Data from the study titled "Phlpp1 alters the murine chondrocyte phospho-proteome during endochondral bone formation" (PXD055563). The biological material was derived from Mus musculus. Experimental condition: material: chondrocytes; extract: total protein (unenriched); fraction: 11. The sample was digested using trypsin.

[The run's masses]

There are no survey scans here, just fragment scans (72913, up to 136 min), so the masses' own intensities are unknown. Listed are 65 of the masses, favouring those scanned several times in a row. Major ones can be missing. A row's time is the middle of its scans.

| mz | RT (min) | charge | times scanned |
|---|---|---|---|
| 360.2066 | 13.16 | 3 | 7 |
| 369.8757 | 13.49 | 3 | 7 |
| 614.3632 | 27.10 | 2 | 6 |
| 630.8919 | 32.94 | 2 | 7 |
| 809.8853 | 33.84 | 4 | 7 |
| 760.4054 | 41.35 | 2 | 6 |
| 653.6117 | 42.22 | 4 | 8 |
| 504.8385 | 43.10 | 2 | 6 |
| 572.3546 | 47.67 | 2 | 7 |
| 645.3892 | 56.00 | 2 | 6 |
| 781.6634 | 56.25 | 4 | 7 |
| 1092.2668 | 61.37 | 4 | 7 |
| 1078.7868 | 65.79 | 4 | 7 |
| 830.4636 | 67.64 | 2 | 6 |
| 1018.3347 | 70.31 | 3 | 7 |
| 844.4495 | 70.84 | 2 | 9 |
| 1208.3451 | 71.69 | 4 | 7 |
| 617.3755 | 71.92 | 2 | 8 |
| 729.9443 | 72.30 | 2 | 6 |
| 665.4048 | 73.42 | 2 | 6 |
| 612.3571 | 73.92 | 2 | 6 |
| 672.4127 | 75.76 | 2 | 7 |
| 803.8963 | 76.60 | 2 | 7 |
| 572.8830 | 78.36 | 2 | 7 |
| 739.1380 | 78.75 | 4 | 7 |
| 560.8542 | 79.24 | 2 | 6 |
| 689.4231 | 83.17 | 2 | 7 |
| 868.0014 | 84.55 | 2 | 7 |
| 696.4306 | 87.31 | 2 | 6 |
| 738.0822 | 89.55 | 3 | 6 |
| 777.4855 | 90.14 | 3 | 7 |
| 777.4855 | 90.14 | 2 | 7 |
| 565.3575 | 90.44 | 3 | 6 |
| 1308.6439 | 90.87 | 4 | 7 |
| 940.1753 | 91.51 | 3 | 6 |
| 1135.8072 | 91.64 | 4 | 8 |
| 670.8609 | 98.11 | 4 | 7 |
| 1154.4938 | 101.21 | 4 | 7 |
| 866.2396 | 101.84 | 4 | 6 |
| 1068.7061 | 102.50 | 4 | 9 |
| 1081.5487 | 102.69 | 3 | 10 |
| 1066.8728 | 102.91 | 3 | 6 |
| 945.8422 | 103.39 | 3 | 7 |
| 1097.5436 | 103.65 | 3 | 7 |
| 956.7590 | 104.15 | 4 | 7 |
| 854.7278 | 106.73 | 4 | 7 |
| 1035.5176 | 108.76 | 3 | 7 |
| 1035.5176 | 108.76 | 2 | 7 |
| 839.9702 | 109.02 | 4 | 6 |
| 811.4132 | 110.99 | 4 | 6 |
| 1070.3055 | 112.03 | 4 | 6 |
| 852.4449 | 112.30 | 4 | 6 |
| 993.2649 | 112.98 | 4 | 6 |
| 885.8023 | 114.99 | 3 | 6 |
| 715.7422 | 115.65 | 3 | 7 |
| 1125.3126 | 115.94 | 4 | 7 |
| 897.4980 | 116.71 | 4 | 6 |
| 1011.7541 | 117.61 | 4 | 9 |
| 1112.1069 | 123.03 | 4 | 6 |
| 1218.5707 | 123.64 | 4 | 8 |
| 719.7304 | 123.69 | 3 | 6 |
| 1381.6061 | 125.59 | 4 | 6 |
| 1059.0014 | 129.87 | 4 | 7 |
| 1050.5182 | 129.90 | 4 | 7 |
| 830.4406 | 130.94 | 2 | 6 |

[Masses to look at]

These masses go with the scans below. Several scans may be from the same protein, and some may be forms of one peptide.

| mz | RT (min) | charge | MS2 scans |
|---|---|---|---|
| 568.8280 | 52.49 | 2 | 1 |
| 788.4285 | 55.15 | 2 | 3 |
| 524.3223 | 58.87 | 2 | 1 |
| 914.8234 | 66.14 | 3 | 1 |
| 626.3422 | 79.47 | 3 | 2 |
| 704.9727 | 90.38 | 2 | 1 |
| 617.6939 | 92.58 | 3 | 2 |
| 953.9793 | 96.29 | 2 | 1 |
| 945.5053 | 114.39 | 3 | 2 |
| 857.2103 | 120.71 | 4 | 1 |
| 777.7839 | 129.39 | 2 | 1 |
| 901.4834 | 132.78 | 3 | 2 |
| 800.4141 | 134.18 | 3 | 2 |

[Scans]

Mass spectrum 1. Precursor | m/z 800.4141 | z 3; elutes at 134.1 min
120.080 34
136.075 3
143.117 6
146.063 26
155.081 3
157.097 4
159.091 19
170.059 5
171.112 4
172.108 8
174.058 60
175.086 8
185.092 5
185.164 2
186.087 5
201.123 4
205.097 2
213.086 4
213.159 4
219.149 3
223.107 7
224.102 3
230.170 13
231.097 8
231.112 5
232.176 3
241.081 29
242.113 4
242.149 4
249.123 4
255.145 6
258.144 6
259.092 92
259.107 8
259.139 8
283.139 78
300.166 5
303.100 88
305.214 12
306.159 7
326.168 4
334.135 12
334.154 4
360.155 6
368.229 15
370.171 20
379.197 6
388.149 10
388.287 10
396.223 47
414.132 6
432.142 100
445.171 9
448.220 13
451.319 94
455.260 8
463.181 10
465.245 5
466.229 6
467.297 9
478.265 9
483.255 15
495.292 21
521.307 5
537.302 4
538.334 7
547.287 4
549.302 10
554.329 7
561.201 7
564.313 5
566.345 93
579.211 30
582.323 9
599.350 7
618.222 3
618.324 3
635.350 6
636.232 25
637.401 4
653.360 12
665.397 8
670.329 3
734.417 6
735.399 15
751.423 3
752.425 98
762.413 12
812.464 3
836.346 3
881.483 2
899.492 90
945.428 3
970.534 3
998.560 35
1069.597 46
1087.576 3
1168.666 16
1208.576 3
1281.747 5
Ions assigned: 451.319 -> y1 +K(+304.21), 566.345 -> y2 +D, 752.425 -> y3 +W, 899.492 -> y4 +F, 998.560 -> y5 +V, 1069.597 -> y6 +A, 1168.666 -> y7 +V, 1281.747 -> y8 +L, 174.058 -> b1 +(+42.01)-M, 303.100 -> b2 +E, 432.142 -> b3 +E, 579.211 -> b4 +F, 636.232 -> b5 +G, 836.346 -> b7 +IS, 734.417 -> y3-18, 735.399 -> y3-17, 881.483 -> y4-18, 414.132 -> b3-18, 561.201 -> b4-18, 618.222 -> b5-18, 146.063 -> a1, 143.117 -> int GI-28, 155.081 -> int PG, 157.097 -> int SP-28, 171.112 -> int GI, 185.092 -> int SP, 185.164 -> int LV-28, 186.087 -> int GQ, 201.123 -> int IS, 205.097 -> int FG, 213.159 -> int LV, 224.102 -> int SPG-18, 231.097 -> int EE-28, 241.081 -> int EE-18, 242.113 -> int SPG, 242.149 -> int QL, 258.144 -> int GIS, 259.092 -> int EE, 283.139 -> int PGQ, 306.159 -> int FW-28, 334.154 -> int FW, 370.171 -> int SPGQ, 396.223 -> int PGQL, 463.181 -> int EEFG, 495.292 -> int PGQLV, 120.080 -> immonium F, 159.091 -> immonium W, 305.214 -> whole tag
Top hit: (+42.01)-MEEFGISPGQLVAVFWDK(+304.21), 0.99
Protein: Anamorsin (Ciapin1, Q8WTY4)

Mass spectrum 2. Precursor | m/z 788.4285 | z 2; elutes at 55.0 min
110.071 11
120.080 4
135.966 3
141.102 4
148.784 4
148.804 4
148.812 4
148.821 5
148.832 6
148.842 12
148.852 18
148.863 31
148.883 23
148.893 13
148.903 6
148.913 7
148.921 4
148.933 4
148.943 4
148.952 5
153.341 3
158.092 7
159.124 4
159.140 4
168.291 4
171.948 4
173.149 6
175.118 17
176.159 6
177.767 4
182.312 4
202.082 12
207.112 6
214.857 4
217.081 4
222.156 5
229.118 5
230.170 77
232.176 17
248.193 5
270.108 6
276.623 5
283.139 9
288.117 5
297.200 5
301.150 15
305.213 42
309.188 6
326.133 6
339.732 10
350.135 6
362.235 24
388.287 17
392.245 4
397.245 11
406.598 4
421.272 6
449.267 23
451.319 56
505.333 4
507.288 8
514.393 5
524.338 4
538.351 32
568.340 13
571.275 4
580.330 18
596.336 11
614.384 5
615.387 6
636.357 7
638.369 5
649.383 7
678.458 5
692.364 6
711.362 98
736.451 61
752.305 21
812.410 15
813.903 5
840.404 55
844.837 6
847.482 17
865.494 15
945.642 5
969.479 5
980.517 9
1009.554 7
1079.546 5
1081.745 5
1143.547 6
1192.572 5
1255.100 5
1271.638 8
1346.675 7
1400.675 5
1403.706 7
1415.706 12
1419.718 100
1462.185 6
Ions assigned: 451.319 -> y1 +K(+304.21), 538.351 -> y2 +S, 736.451 -> y4 +PT, 865.494 -> y5 +E, 980.517 -> y6 +D, 362.235 -> b1 +(+304.21)-G, 449.267 -> b2 +S, 596.336 -> b3 +F, 711.362 -> b4 +D, 840.404 -> b5 +E, 847.482 -> y5-18, 421.272 -> a2, 568.340 -> a3, 812.410 -> a5, 350.135 -> int SFD, 120.080 -> immonium F, 305.213 -> whole tag
Top hit: (+304.21)-GSFDEPTSK(+304.21), 0.99
Protein: cGMP-dependent protein kinase 2 (Prkg2, Q61410)

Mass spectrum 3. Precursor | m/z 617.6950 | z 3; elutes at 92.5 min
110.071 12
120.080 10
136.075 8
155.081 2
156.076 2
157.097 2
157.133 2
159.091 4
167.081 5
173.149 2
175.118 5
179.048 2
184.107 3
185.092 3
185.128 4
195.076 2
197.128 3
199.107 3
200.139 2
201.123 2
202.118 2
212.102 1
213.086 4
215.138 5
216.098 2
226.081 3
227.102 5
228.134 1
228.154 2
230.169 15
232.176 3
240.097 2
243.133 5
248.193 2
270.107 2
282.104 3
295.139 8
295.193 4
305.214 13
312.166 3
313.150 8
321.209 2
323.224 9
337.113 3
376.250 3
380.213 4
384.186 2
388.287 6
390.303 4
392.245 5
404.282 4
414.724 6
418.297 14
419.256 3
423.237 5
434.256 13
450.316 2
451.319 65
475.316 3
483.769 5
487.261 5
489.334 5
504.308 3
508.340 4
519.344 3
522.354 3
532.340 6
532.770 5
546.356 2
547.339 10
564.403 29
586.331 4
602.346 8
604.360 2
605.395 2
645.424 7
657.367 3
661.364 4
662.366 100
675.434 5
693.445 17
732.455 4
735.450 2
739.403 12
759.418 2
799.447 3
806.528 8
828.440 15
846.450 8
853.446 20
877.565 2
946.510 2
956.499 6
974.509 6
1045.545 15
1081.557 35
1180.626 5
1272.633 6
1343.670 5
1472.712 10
Ions assigned: 451.319 -> y1 +K(+304.21), 564.403 -> y2 +I, 693.445 -> y3 +E, 806.528 -> y4 +L, 877.565 -> y5 +A, 434.256 -> b1 +(+304.21)-E, 547.339 -> b2 +L, 662.366 -> b3 +D, 759.418 -> b4 +P, 846.450 -> b5 +S, 974.509 -> b6 +Q, 1045.545 -> b7 +A, 675.434 -> y3-18, 828.440 -> b5-18, 956.499 -> b6-18, 519.344 -> a2, 946.510 -> a6, 157.097 -> int PS-28, 157.133 -> int AL-28, 167.081 -> int PS-18, 185.092 -> int PS, 185.128 -> int AL, 213.086 -> int DP, 215.138 -> int LE-28, 216.098 -> int SQ, 243.133 -> int LE, 295.139 -> int PSQ-18, 313.150 -> int PSQ, 384.186 -> int PSQA, 305.214 -> whole tag
Top hit: (+304.21)-ELDPSQALEIK(+304.21), 0.99
Protein: E3 ubiquitin-protein ligase PDZRN3 (Pdzrn3, Q69ZS0)

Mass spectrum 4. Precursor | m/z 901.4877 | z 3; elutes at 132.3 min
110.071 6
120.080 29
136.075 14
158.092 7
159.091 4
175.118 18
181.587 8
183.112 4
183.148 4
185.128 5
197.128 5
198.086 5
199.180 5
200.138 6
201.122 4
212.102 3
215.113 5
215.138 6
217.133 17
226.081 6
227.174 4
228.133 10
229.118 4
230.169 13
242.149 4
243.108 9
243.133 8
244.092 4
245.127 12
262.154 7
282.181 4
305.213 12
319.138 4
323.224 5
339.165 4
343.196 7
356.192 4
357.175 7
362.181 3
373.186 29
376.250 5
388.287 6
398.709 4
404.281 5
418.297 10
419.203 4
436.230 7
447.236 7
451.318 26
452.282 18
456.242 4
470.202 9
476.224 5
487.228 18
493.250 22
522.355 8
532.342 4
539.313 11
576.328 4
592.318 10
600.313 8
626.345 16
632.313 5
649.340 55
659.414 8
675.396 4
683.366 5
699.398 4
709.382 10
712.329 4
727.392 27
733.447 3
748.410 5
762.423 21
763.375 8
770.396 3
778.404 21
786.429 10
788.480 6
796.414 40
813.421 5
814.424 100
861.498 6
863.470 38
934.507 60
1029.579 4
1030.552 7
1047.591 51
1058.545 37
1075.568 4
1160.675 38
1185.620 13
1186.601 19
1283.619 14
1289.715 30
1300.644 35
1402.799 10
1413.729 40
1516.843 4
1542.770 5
Ions assigned: 175.118 -> y1 +R, 436.230 -> y4 +GFG, 493.250 -> y5 +G, 592.318 -> y6 +V, 649.340 -> y7 +G, 762.423 -> y8 +L, 863.470 -> y9 +T, 934.507 -> y10 +A, 1047.591 -> y11 +I, 1160.675 -> y12 +I, 1289.715 -> y13 +E, 1402.799 -> y14 +L, 1516.843 -> y15 +N, 452.282 -> b1 +(+304.21)-F, 539.313 -> b2 +S, 626.345 -> b3 +S, 727.392 -> b4 +T, 814.424 -> b5 +S, 1058.545 -> b7 +PF, 1186.601 -> b8 +Q, 1300.644 -> b9 +N, 1413.729 -> b10 +L, 1542.770 -> b11 +E, 158.092 -> y1-17, 215.113 -> y2-17, 362.181 -> y3-17, 419.203 -> y4-17, 476.224 -> y5-17, 632.313 -> y7-17, 1029.579 -> y11-18, 709.382 -> b4-18, 796.414 -> b5-18, 1283.619 -> b9-17, 699.398 -> a4, 786.429 -> a5, 1030.552 -> a7, 185.128 -> int IA, 197.128 -> int TL-18, 199.180 -> int II-28, 200.138 -> int NL-28, 215.138 -> int TL, 217.133 -> int PF-28, 227.174 -> int II, 228.133 -> int NL, 243.108 -> int QN, 243.133 -> int LE, 245.127 -> int PF, 319.138 -> int GGFG, 339.165 -> int NLE-18, 343.196 -> int ATLG, 356.192 -> int QNL, 357.175 -> int NLE, 373.186 -> int PFQ, 487.228 -> int PFQN, 600.313 -> int PFQNL, 120.080 -> immonium F, 305.213 -> whole tag
Top hit: (+304.21)-FSSTSPFQNLEIIATLGVGGFGR, 0.99
Protein: cGMP-dependent protein kinase 2 (Prkg2, Q61410)

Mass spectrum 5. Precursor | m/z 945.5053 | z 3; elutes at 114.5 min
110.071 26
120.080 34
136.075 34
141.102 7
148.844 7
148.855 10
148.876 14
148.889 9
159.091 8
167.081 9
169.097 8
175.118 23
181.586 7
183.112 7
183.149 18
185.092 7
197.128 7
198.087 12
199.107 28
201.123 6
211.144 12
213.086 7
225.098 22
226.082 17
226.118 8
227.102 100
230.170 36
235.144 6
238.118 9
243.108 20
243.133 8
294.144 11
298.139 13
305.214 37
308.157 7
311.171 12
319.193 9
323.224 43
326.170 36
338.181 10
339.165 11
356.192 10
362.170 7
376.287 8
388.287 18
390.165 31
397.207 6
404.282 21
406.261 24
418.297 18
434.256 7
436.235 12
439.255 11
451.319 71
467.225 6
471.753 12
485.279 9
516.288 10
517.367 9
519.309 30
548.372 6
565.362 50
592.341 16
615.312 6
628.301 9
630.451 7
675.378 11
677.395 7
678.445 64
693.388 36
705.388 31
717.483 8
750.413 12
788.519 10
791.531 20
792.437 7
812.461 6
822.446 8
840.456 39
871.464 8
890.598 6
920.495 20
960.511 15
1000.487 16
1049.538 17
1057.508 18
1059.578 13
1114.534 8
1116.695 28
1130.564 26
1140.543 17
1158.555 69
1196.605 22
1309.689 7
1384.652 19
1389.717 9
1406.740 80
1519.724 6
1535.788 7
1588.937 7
Ions assigned: 451.319 -> y1 +K(+304.21), 565.362 -> y2 +N, 678.445 -> y3 +L, 791.531 -> y4 +I, 890.598 -> y5 +V, 1116.695 -> y7 +PE, 406.261 -> b1 +(+304.21)-T, 592.341 -> b2 +W, 693.388 -> b3 +T, 840.456 -> b4 +F, 1000.487 -> b5 +C(+57.02), 1057.508 -> b6 +G, 1158.555 -> b7 +T, 1384.652 -> b9 +PE, 675.378 -> b3-18, 822.446 -> b4-18, 1140.543 -> b7-18, 812.461 -> a4, 1130.564 -> a7, 298.139 -> int APE, 308.157 -> int PEV-18, 326.170 -> int PEV, 390.165 -> int PEY, 397.207 -> int VAPE, 439.255 -> int PEVI, 120.080 -> immonium F, 136.075 -> immonium Y, 159.091 -> immonium W, 305.214 -> whole tag
Top hit: (+304.21)-TWTFC(+57.02)GTPEYVAPEVILNK(+304.21) picked at isotope +1, 0.99
Protein: cGMP-dependent protein kinase 2 (Prkg2, Q61410)

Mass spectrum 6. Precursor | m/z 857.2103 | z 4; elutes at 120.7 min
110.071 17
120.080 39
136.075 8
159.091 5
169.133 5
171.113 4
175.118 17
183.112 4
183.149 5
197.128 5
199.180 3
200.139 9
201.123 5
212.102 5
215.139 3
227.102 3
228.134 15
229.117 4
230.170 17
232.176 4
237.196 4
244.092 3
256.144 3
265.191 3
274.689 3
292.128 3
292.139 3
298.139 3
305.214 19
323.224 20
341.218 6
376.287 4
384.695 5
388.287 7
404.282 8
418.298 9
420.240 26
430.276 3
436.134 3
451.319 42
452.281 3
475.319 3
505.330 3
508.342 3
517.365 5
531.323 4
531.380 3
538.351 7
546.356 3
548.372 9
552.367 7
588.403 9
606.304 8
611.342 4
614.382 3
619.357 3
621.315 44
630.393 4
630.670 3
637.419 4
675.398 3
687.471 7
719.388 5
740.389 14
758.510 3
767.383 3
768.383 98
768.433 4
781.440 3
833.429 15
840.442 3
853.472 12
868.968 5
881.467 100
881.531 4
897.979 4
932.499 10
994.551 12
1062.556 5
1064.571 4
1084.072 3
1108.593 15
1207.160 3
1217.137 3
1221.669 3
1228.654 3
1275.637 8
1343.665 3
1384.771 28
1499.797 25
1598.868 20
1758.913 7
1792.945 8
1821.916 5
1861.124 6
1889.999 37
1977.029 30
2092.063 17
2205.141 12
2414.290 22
Ions assigned: none
Top hit: no confident match

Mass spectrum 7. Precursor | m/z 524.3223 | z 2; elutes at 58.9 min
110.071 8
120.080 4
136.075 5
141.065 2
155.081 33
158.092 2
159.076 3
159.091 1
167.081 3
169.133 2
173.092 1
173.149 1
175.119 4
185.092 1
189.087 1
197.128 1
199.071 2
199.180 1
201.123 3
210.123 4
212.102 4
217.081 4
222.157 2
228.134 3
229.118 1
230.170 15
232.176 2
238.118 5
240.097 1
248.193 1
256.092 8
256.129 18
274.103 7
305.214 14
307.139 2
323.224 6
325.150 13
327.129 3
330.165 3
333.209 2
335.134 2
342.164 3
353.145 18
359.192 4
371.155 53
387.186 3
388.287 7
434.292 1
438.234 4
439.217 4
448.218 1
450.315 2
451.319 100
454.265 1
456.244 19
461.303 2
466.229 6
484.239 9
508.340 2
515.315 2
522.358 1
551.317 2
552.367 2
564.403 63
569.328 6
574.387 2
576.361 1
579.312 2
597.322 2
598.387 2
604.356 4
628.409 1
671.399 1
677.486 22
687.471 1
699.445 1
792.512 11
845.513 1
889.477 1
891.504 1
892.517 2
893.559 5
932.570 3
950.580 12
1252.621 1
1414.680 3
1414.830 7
Ions assigned: 451.319 -> y1 +K(+304.21), 564.403 -> y2 +L, 677.486 -> y3 +L, 792.512 -> y4 +D, 893.559 -> y5 +T, 950.580 -> y6 +G, 155.081 -> b2 +PG, 256.129 -> b3 +T, 371.155 -> b4 +D, 484.239 -> b5 +L, 597.322 -> b6 +L, 434.292 -> y1-17, 932.570 -> y6-18, 238.118 -> b3-18, 353.145 -> b4-18, 466.229 -> b5-18, 579.312 -> b6-18, 228.134 -> a3, 456.244 -> a5, 569.328 -> a6, 515.315 -> p-18^2+, 141.065 -> int GT-18, 159.076 -> int GT, 189.087 -> int TD-28, 199.071 -> int TD-18, 201.123 -> int DL-28, 217.081 -> int TD, 229.118 -> int DL, 256.092 -> int GTD-18, 274.103 -> int GTD, 330.165 -> int TDL, 387.186 -> int GTDL, 305.214 -> whole tag
Top hit: PGTDLLK(+304.21), 0.99
Protein: Sphingosine-1-phosphate lyase 1 (Sgpl1, Q8R0X7)

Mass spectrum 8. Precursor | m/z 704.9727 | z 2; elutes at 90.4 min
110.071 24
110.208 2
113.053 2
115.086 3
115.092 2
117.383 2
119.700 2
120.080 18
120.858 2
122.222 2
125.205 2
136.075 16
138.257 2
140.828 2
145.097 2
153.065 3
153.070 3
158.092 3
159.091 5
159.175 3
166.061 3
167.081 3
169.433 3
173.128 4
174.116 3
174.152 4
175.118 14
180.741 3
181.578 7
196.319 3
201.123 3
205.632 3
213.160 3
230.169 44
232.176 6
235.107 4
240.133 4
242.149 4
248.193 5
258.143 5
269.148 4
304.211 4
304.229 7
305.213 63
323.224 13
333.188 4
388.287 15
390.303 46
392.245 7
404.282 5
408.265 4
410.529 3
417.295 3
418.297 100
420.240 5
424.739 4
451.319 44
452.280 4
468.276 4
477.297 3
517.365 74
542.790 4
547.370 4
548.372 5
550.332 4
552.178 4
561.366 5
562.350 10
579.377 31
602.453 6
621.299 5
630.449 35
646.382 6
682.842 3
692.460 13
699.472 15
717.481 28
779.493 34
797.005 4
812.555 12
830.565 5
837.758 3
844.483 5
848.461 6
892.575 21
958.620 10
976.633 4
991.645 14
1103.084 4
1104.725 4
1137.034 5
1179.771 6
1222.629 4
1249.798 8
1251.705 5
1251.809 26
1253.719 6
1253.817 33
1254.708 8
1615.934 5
Ions assigned: 451.319 -> y1 +K(+304.21), 579.377 -> y2 +Q, 692.460 -> y3 +I, 779.493 -> y4 +S, 892.575 -> y5 +I, 991.645 -> y6 +V, 418.297 -> b1 +(+304.21)-I, 517.365 -> b2 +V, 630.449 -> b3 +I, 717.481 -> b4 +S, 830.565 -> b5 +I, 958.620 -> b6 +Q, 561.366 -> y2-18, 562.350 -> y2-17, 699.472 -> b4-18, 812.555 -> b5-18, 390.303 -> a1, 602.453 -> a3, 173.128 -> int IS-28, 201.123 -> int IS, 213.160 -> int VI, 242.149 -> int IQ, 305.213 -> whole tag
Top hit: (+304.21)-IVISIQK(+304.21), 0.99
Protein: Protein Smaug homolog 1 (Samd4a, Q8CBY1)

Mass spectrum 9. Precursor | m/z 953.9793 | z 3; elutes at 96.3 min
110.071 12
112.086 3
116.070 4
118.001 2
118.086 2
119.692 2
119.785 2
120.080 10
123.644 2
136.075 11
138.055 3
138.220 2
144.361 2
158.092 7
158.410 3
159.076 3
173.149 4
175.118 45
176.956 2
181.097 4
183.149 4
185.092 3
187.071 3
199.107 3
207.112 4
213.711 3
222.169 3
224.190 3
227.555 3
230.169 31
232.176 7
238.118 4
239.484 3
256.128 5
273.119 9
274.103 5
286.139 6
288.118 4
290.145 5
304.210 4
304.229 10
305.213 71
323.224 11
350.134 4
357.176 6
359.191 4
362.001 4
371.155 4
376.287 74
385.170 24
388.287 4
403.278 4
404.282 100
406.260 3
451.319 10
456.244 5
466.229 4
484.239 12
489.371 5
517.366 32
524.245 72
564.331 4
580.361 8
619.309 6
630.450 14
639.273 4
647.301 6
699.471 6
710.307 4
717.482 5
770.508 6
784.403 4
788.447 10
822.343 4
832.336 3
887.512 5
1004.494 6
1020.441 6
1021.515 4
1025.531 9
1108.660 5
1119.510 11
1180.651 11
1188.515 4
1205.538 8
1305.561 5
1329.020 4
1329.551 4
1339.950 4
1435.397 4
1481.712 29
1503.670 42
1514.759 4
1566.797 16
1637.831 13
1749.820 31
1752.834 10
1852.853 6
Ions assigned: none
Top hit: unidentified

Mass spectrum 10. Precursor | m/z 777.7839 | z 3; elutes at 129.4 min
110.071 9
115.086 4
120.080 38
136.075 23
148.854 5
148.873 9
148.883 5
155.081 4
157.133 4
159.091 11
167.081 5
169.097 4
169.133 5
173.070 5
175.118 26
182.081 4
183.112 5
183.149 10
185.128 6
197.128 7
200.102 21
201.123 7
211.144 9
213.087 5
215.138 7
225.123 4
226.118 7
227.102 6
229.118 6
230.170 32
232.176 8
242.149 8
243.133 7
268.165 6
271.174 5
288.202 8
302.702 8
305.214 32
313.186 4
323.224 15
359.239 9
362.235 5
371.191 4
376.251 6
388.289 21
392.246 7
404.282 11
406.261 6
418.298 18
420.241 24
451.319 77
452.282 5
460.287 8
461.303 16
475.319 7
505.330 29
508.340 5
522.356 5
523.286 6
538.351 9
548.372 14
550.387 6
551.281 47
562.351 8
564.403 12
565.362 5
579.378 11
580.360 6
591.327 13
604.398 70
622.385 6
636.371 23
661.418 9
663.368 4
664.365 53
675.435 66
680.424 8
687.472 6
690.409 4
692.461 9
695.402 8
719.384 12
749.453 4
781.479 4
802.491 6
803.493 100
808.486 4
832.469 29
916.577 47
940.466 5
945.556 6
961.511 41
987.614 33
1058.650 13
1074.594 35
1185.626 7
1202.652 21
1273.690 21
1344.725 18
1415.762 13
Ions assigned: 175.118 -> y1 +R, 288.202 -> y2 +L, 359.239 -> y3 +A, 460.287 -> y4 +T, 591.327 -> y5 +M, 719.384 -> y6 +Q, 832.469 -> y7 +L, 961.511 -> y8 +E, 1074.594 -> y9 +L, 1202.652 -> y10 +Q, 1273.690 -> y11 +A, 1344.725 -> y12 +A, 1415.762 -> y13 +A, 392.246 -> b1 +(+304.21)-S, 505.330 -> b2 +L, 604.398 -> b3 +V, 675.435 -> b4 +A, 803.493 -> b5 +Q, 916.577 -> b6 +L, 987.614 -> b7 +A, 1058.650 -> b8 +A, 271.174 -> y2-17, 1185.626 -> y10-17, 157.133 -> int LA-28, 185.128 -> int LA, 200.102 -> int AQ, 215.138 -> int LE-28, 225.123 -> int LE-18, 242.149 -> int QL, 243.133 -> int LE, 313.186 -> int AQL, 371.191 -> int QLE, 305.214 -> whole tag
Top hit: (+304.21)-SLVAQLAAAQLELQMTALR, 0.99
Protein: E3 ubiquitin-protein ligase PDZRN3 (Pdzrn3, Q69ZS0)

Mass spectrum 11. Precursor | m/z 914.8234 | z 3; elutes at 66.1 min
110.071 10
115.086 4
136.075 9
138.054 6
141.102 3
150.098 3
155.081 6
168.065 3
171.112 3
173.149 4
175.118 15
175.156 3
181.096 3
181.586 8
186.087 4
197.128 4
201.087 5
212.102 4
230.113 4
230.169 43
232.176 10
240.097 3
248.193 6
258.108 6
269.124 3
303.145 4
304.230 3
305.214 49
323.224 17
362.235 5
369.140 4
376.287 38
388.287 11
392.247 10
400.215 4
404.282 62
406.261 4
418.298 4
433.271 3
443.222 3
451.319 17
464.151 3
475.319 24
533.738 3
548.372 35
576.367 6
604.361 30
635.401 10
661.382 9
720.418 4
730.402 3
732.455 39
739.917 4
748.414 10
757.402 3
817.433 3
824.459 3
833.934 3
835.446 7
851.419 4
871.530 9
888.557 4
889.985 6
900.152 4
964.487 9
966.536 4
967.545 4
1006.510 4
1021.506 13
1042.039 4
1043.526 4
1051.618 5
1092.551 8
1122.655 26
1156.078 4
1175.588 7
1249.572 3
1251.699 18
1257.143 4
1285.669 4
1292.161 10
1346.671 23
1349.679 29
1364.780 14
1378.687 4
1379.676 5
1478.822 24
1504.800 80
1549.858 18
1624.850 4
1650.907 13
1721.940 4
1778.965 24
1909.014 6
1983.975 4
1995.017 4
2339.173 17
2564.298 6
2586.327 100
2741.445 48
Ions assigned: 451.319 -> y1 +K(+304.21), 548.372 -> y2 +P, 635.401 -> y3 +S, 732.455 -> y4 +P, 888.557 -> y5 +R, 1051.618 -> y6 +Y, 1122.655 -> y7 +A, 1251.699 -> y8 +E, 1364.780 -> y9 +I, 1478.822 -> y10 +N, 739.917 -> y10^2+, 1549.858 -> y11 +A, 1650.907 -> y12 +T, 1721.940 -> y13 +A, 1778.965 -> y14 +G, 889.985 -> y14^2+, 2339.173 -> y20, 404.282 -> b1 +(+304.21)-V, 475.319 -> b2 +A, 604.361 -> b3 +E, 661.382 -> b4 +G, 748.414 -> b5 +S, 835.446 -> b6 +S, 964.487 -> b7 +E, 1021.506 -> b8 +G, 1092.551 -> b9 +A, 871.530 -> y5-17, 730.402 -> b5-18, 817.433 -> b6-18, 1175.588 -> b10-18, 376.287 -> a1, 576.367 -> a3, 720.418 -> a5, 186.087 -> int AN, 201.087 -> int AE, 212.102 -> int GAT-18, 230.113 -> int GAT, 240.097 -> int AEG-18, 258.108 -> int AEG, 400.215 -> int TANI, 136.075 -> immonium Y, 305.214 -> whole tag
Top hit: (+304.21)-VAEGSSEGATANIEAYRPSPK(+304.21), 0.99
Protein: E3 ubiquitin-protein ligase PDZRN3 (Pdzrn3, Q69ZS0)

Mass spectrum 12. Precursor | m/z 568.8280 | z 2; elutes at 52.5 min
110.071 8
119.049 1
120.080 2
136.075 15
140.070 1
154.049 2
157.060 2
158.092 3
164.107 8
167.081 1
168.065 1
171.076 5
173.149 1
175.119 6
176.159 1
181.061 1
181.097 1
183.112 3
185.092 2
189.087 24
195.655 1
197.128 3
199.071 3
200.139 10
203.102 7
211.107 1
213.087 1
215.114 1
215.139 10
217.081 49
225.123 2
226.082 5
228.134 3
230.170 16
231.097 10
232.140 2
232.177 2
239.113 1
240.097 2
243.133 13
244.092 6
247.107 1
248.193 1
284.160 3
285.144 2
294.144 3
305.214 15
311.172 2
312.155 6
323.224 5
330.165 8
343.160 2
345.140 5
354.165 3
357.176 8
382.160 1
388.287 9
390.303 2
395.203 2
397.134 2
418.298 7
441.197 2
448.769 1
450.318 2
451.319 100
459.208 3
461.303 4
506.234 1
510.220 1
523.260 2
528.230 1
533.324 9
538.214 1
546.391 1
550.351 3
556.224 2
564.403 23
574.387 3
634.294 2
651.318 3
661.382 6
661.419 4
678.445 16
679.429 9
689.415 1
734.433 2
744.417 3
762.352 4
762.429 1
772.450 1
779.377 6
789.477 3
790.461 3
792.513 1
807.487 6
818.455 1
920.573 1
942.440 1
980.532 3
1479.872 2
Ions assigned: 451.319 -> y1 +K(+304.21), 564.403 -> y2 +I, 678.445 -> y3 +N, 807.487 -> y4 +E, 920.573 -> y5 +L, 217.081 -> b2 +SE, 330.165 -> b3 +L, 459.208 -> b4 +E, 546.391 -> y2-18, 661.419 -> y3-17, 789.477 -> y4-18, 790.461 -> y4-17, 199.071 -> b2-18, 312.155 -> b3-18, 441.197 -> b4-18, 556.224 -> b5-17, 189.087 -> a2, 200.139 -> int NI-28, 215.139 -> int EL-28, 225.123 -> int EL-18, 226.082 -> int EN-18, 228.134 -> int NI, 243.133 -> int EL, 244.092 -> int EN, 357.176 -> int LEN, 305.214 -> whole tag
Top hit: SELENIK(+304.21), 0.98
Protein: Sphingosine-1-phosphate lyase 1 (Sgpl1, Q8R0X7)

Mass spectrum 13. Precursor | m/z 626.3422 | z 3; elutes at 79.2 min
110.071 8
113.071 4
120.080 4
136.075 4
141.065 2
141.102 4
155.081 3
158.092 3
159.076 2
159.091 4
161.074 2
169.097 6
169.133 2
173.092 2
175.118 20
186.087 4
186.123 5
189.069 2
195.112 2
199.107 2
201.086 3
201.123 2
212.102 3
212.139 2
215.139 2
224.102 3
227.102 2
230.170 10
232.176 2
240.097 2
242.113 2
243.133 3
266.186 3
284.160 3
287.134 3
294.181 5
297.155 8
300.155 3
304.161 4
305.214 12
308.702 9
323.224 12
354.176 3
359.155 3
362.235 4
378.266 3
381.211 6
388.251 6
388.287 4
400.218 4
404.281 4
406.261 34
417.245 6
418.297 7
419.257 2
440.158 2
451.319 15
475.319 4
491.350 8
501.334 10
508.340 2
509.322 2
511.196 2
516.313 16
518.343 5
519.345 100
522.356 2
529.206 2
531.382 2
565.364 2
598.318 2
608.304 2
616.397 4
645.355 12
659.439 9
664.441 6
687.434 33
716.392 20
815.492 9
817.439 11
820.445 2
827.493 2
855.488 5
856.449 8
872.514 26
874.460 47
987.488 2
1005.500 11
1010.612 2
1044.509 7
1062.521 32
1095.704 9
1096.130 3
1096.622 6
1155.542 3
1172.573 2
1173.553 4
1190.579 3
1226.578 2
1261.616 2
Ions assigned: 175.118 -> y1 +R, 304.161 -> y2 +E, 417.245 -> y3 +L, 516.313 -> y4 +V, 645.355 -> y5 +E, 716.392 -> y6 +A, 817.439 -> y7 +T, 874.460 -> y8 +G, 1005.500 -> y9 +M, 1062.521 -> y10 +G, 1190.579 -> y11 +Q, 1261.616 -> y12 +A, 406.261 -> b1 +(+304.21)-T, 519.345 -> b2 +L, 616.397 -> b3 +P, 687.434 -> b4 +A, 815.492 -> b5 +Q, 872.514 -> b6 +G, 158.092 -> y1-17, 287.134 -> y2-17, 400.218 -> y3-17, 856.449 -> y8-18, 987.488 -> y9-18, 1044.509 -> y10-18, 1172.573 -> y11-18, 1173.553 -> y11-17, 501.334 -> b2-18, 855.488 -> b6-17, 378.266 -> a1, 491.350 -> a2, 659.439 -> a4, 141.065 -> int GT-18, 141.102 -> int PA-28, 155.081 -> int TA-18, 159.076 -> int GT, 161.074 -> int GM-28, 169.097 -> int PA, 173.092 -> int TA, 186.087 -> int QG, 189.069 -> int GM, 201.086 -> int AE, 215.139 -> int LE-28, 243.133 -> int LE, 297.155 -> int PAQ, 300.155 -> int AEV, 354.176 -> int PAQG, 359.155 -> int GTAE, 305.214 -> whole tag
Top hit: (+304.21)-TLPAQGMGTAEVLER, 0.99
Protein: Sphingosine-1-phosphate lyase 1 (Sgpl1, Q8R0X7)

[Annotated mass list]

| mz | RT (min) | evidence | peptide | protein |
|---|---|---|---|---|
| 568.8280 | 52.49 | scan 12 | SELENIK(+304.21) | Sgpl1 |
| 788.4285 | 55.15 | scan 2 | (+304.21)-GSFDEPTSK(+304.21) | Prkg2 |
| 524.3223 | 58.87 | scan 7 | PGTDLLK(+304.21) | Sgpl1 |
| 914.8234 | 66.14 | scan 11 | (+304.21)-VAEGSSEGATANIEAYRPSPK(+304.21) | Pdzrn3 |
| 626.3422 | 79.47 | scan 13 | (+304.21)-TLPAQGMGTAEVLER | Sgpl1 |
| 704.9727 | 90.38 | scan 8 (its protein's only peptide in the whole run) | (+304.21)-IVISIQK(+304.21) | Samd4a (rests on one peptide) |
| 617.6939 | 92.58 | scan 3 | (+304.21)-ELDPSQALEIK(+304.21) | Pdzrn3 |
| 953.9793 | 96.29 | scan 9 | unknown | - |
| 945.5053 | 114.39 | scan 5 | (+304.21)-TWTFC(+57.02)GTPEYVAPEVILNK(+304.21) picked at isotope +1 | Prkg2 |
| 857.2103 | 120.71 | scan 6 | unknown | - |
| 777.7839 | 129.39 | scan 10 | (+304.21)-SLVAQLAAAQLELQMTALR | Pdzrn3 |
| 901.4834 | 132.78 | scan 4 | (+304.21)-FSSTSPFQNLEIIATLGVGGFGR | Prkg2 |
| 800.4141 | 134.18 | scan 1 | (+42.01)-MEEFGISPGQLVAVFWDK(+304.21) | Ciapin1 |

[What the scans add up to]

- Scans 2, 4 and 5: 3 peptides of cGMP-dependent protein kinase 2 (Prkg2, Q61410). These scans cover residues 444-466, 546-554 and 607-625 of its 762 residues.
- Scans 3, 10 and 11: 3 peptides of E3 ubiquitin-protein ligase PDZRN3 (Pdzrn3, Q69ZS0). These scans cover residues 197-215, 783-803 and 825-835 of its 1063 residues.
- Scans 7, 12 and 13: 3 peptides of Sphingosine-1-phosphate lyase 1 (Sgpl1, Q8R0X7). These scans cover residues 2-8, 115-129 and 432-438 of its 568 residues.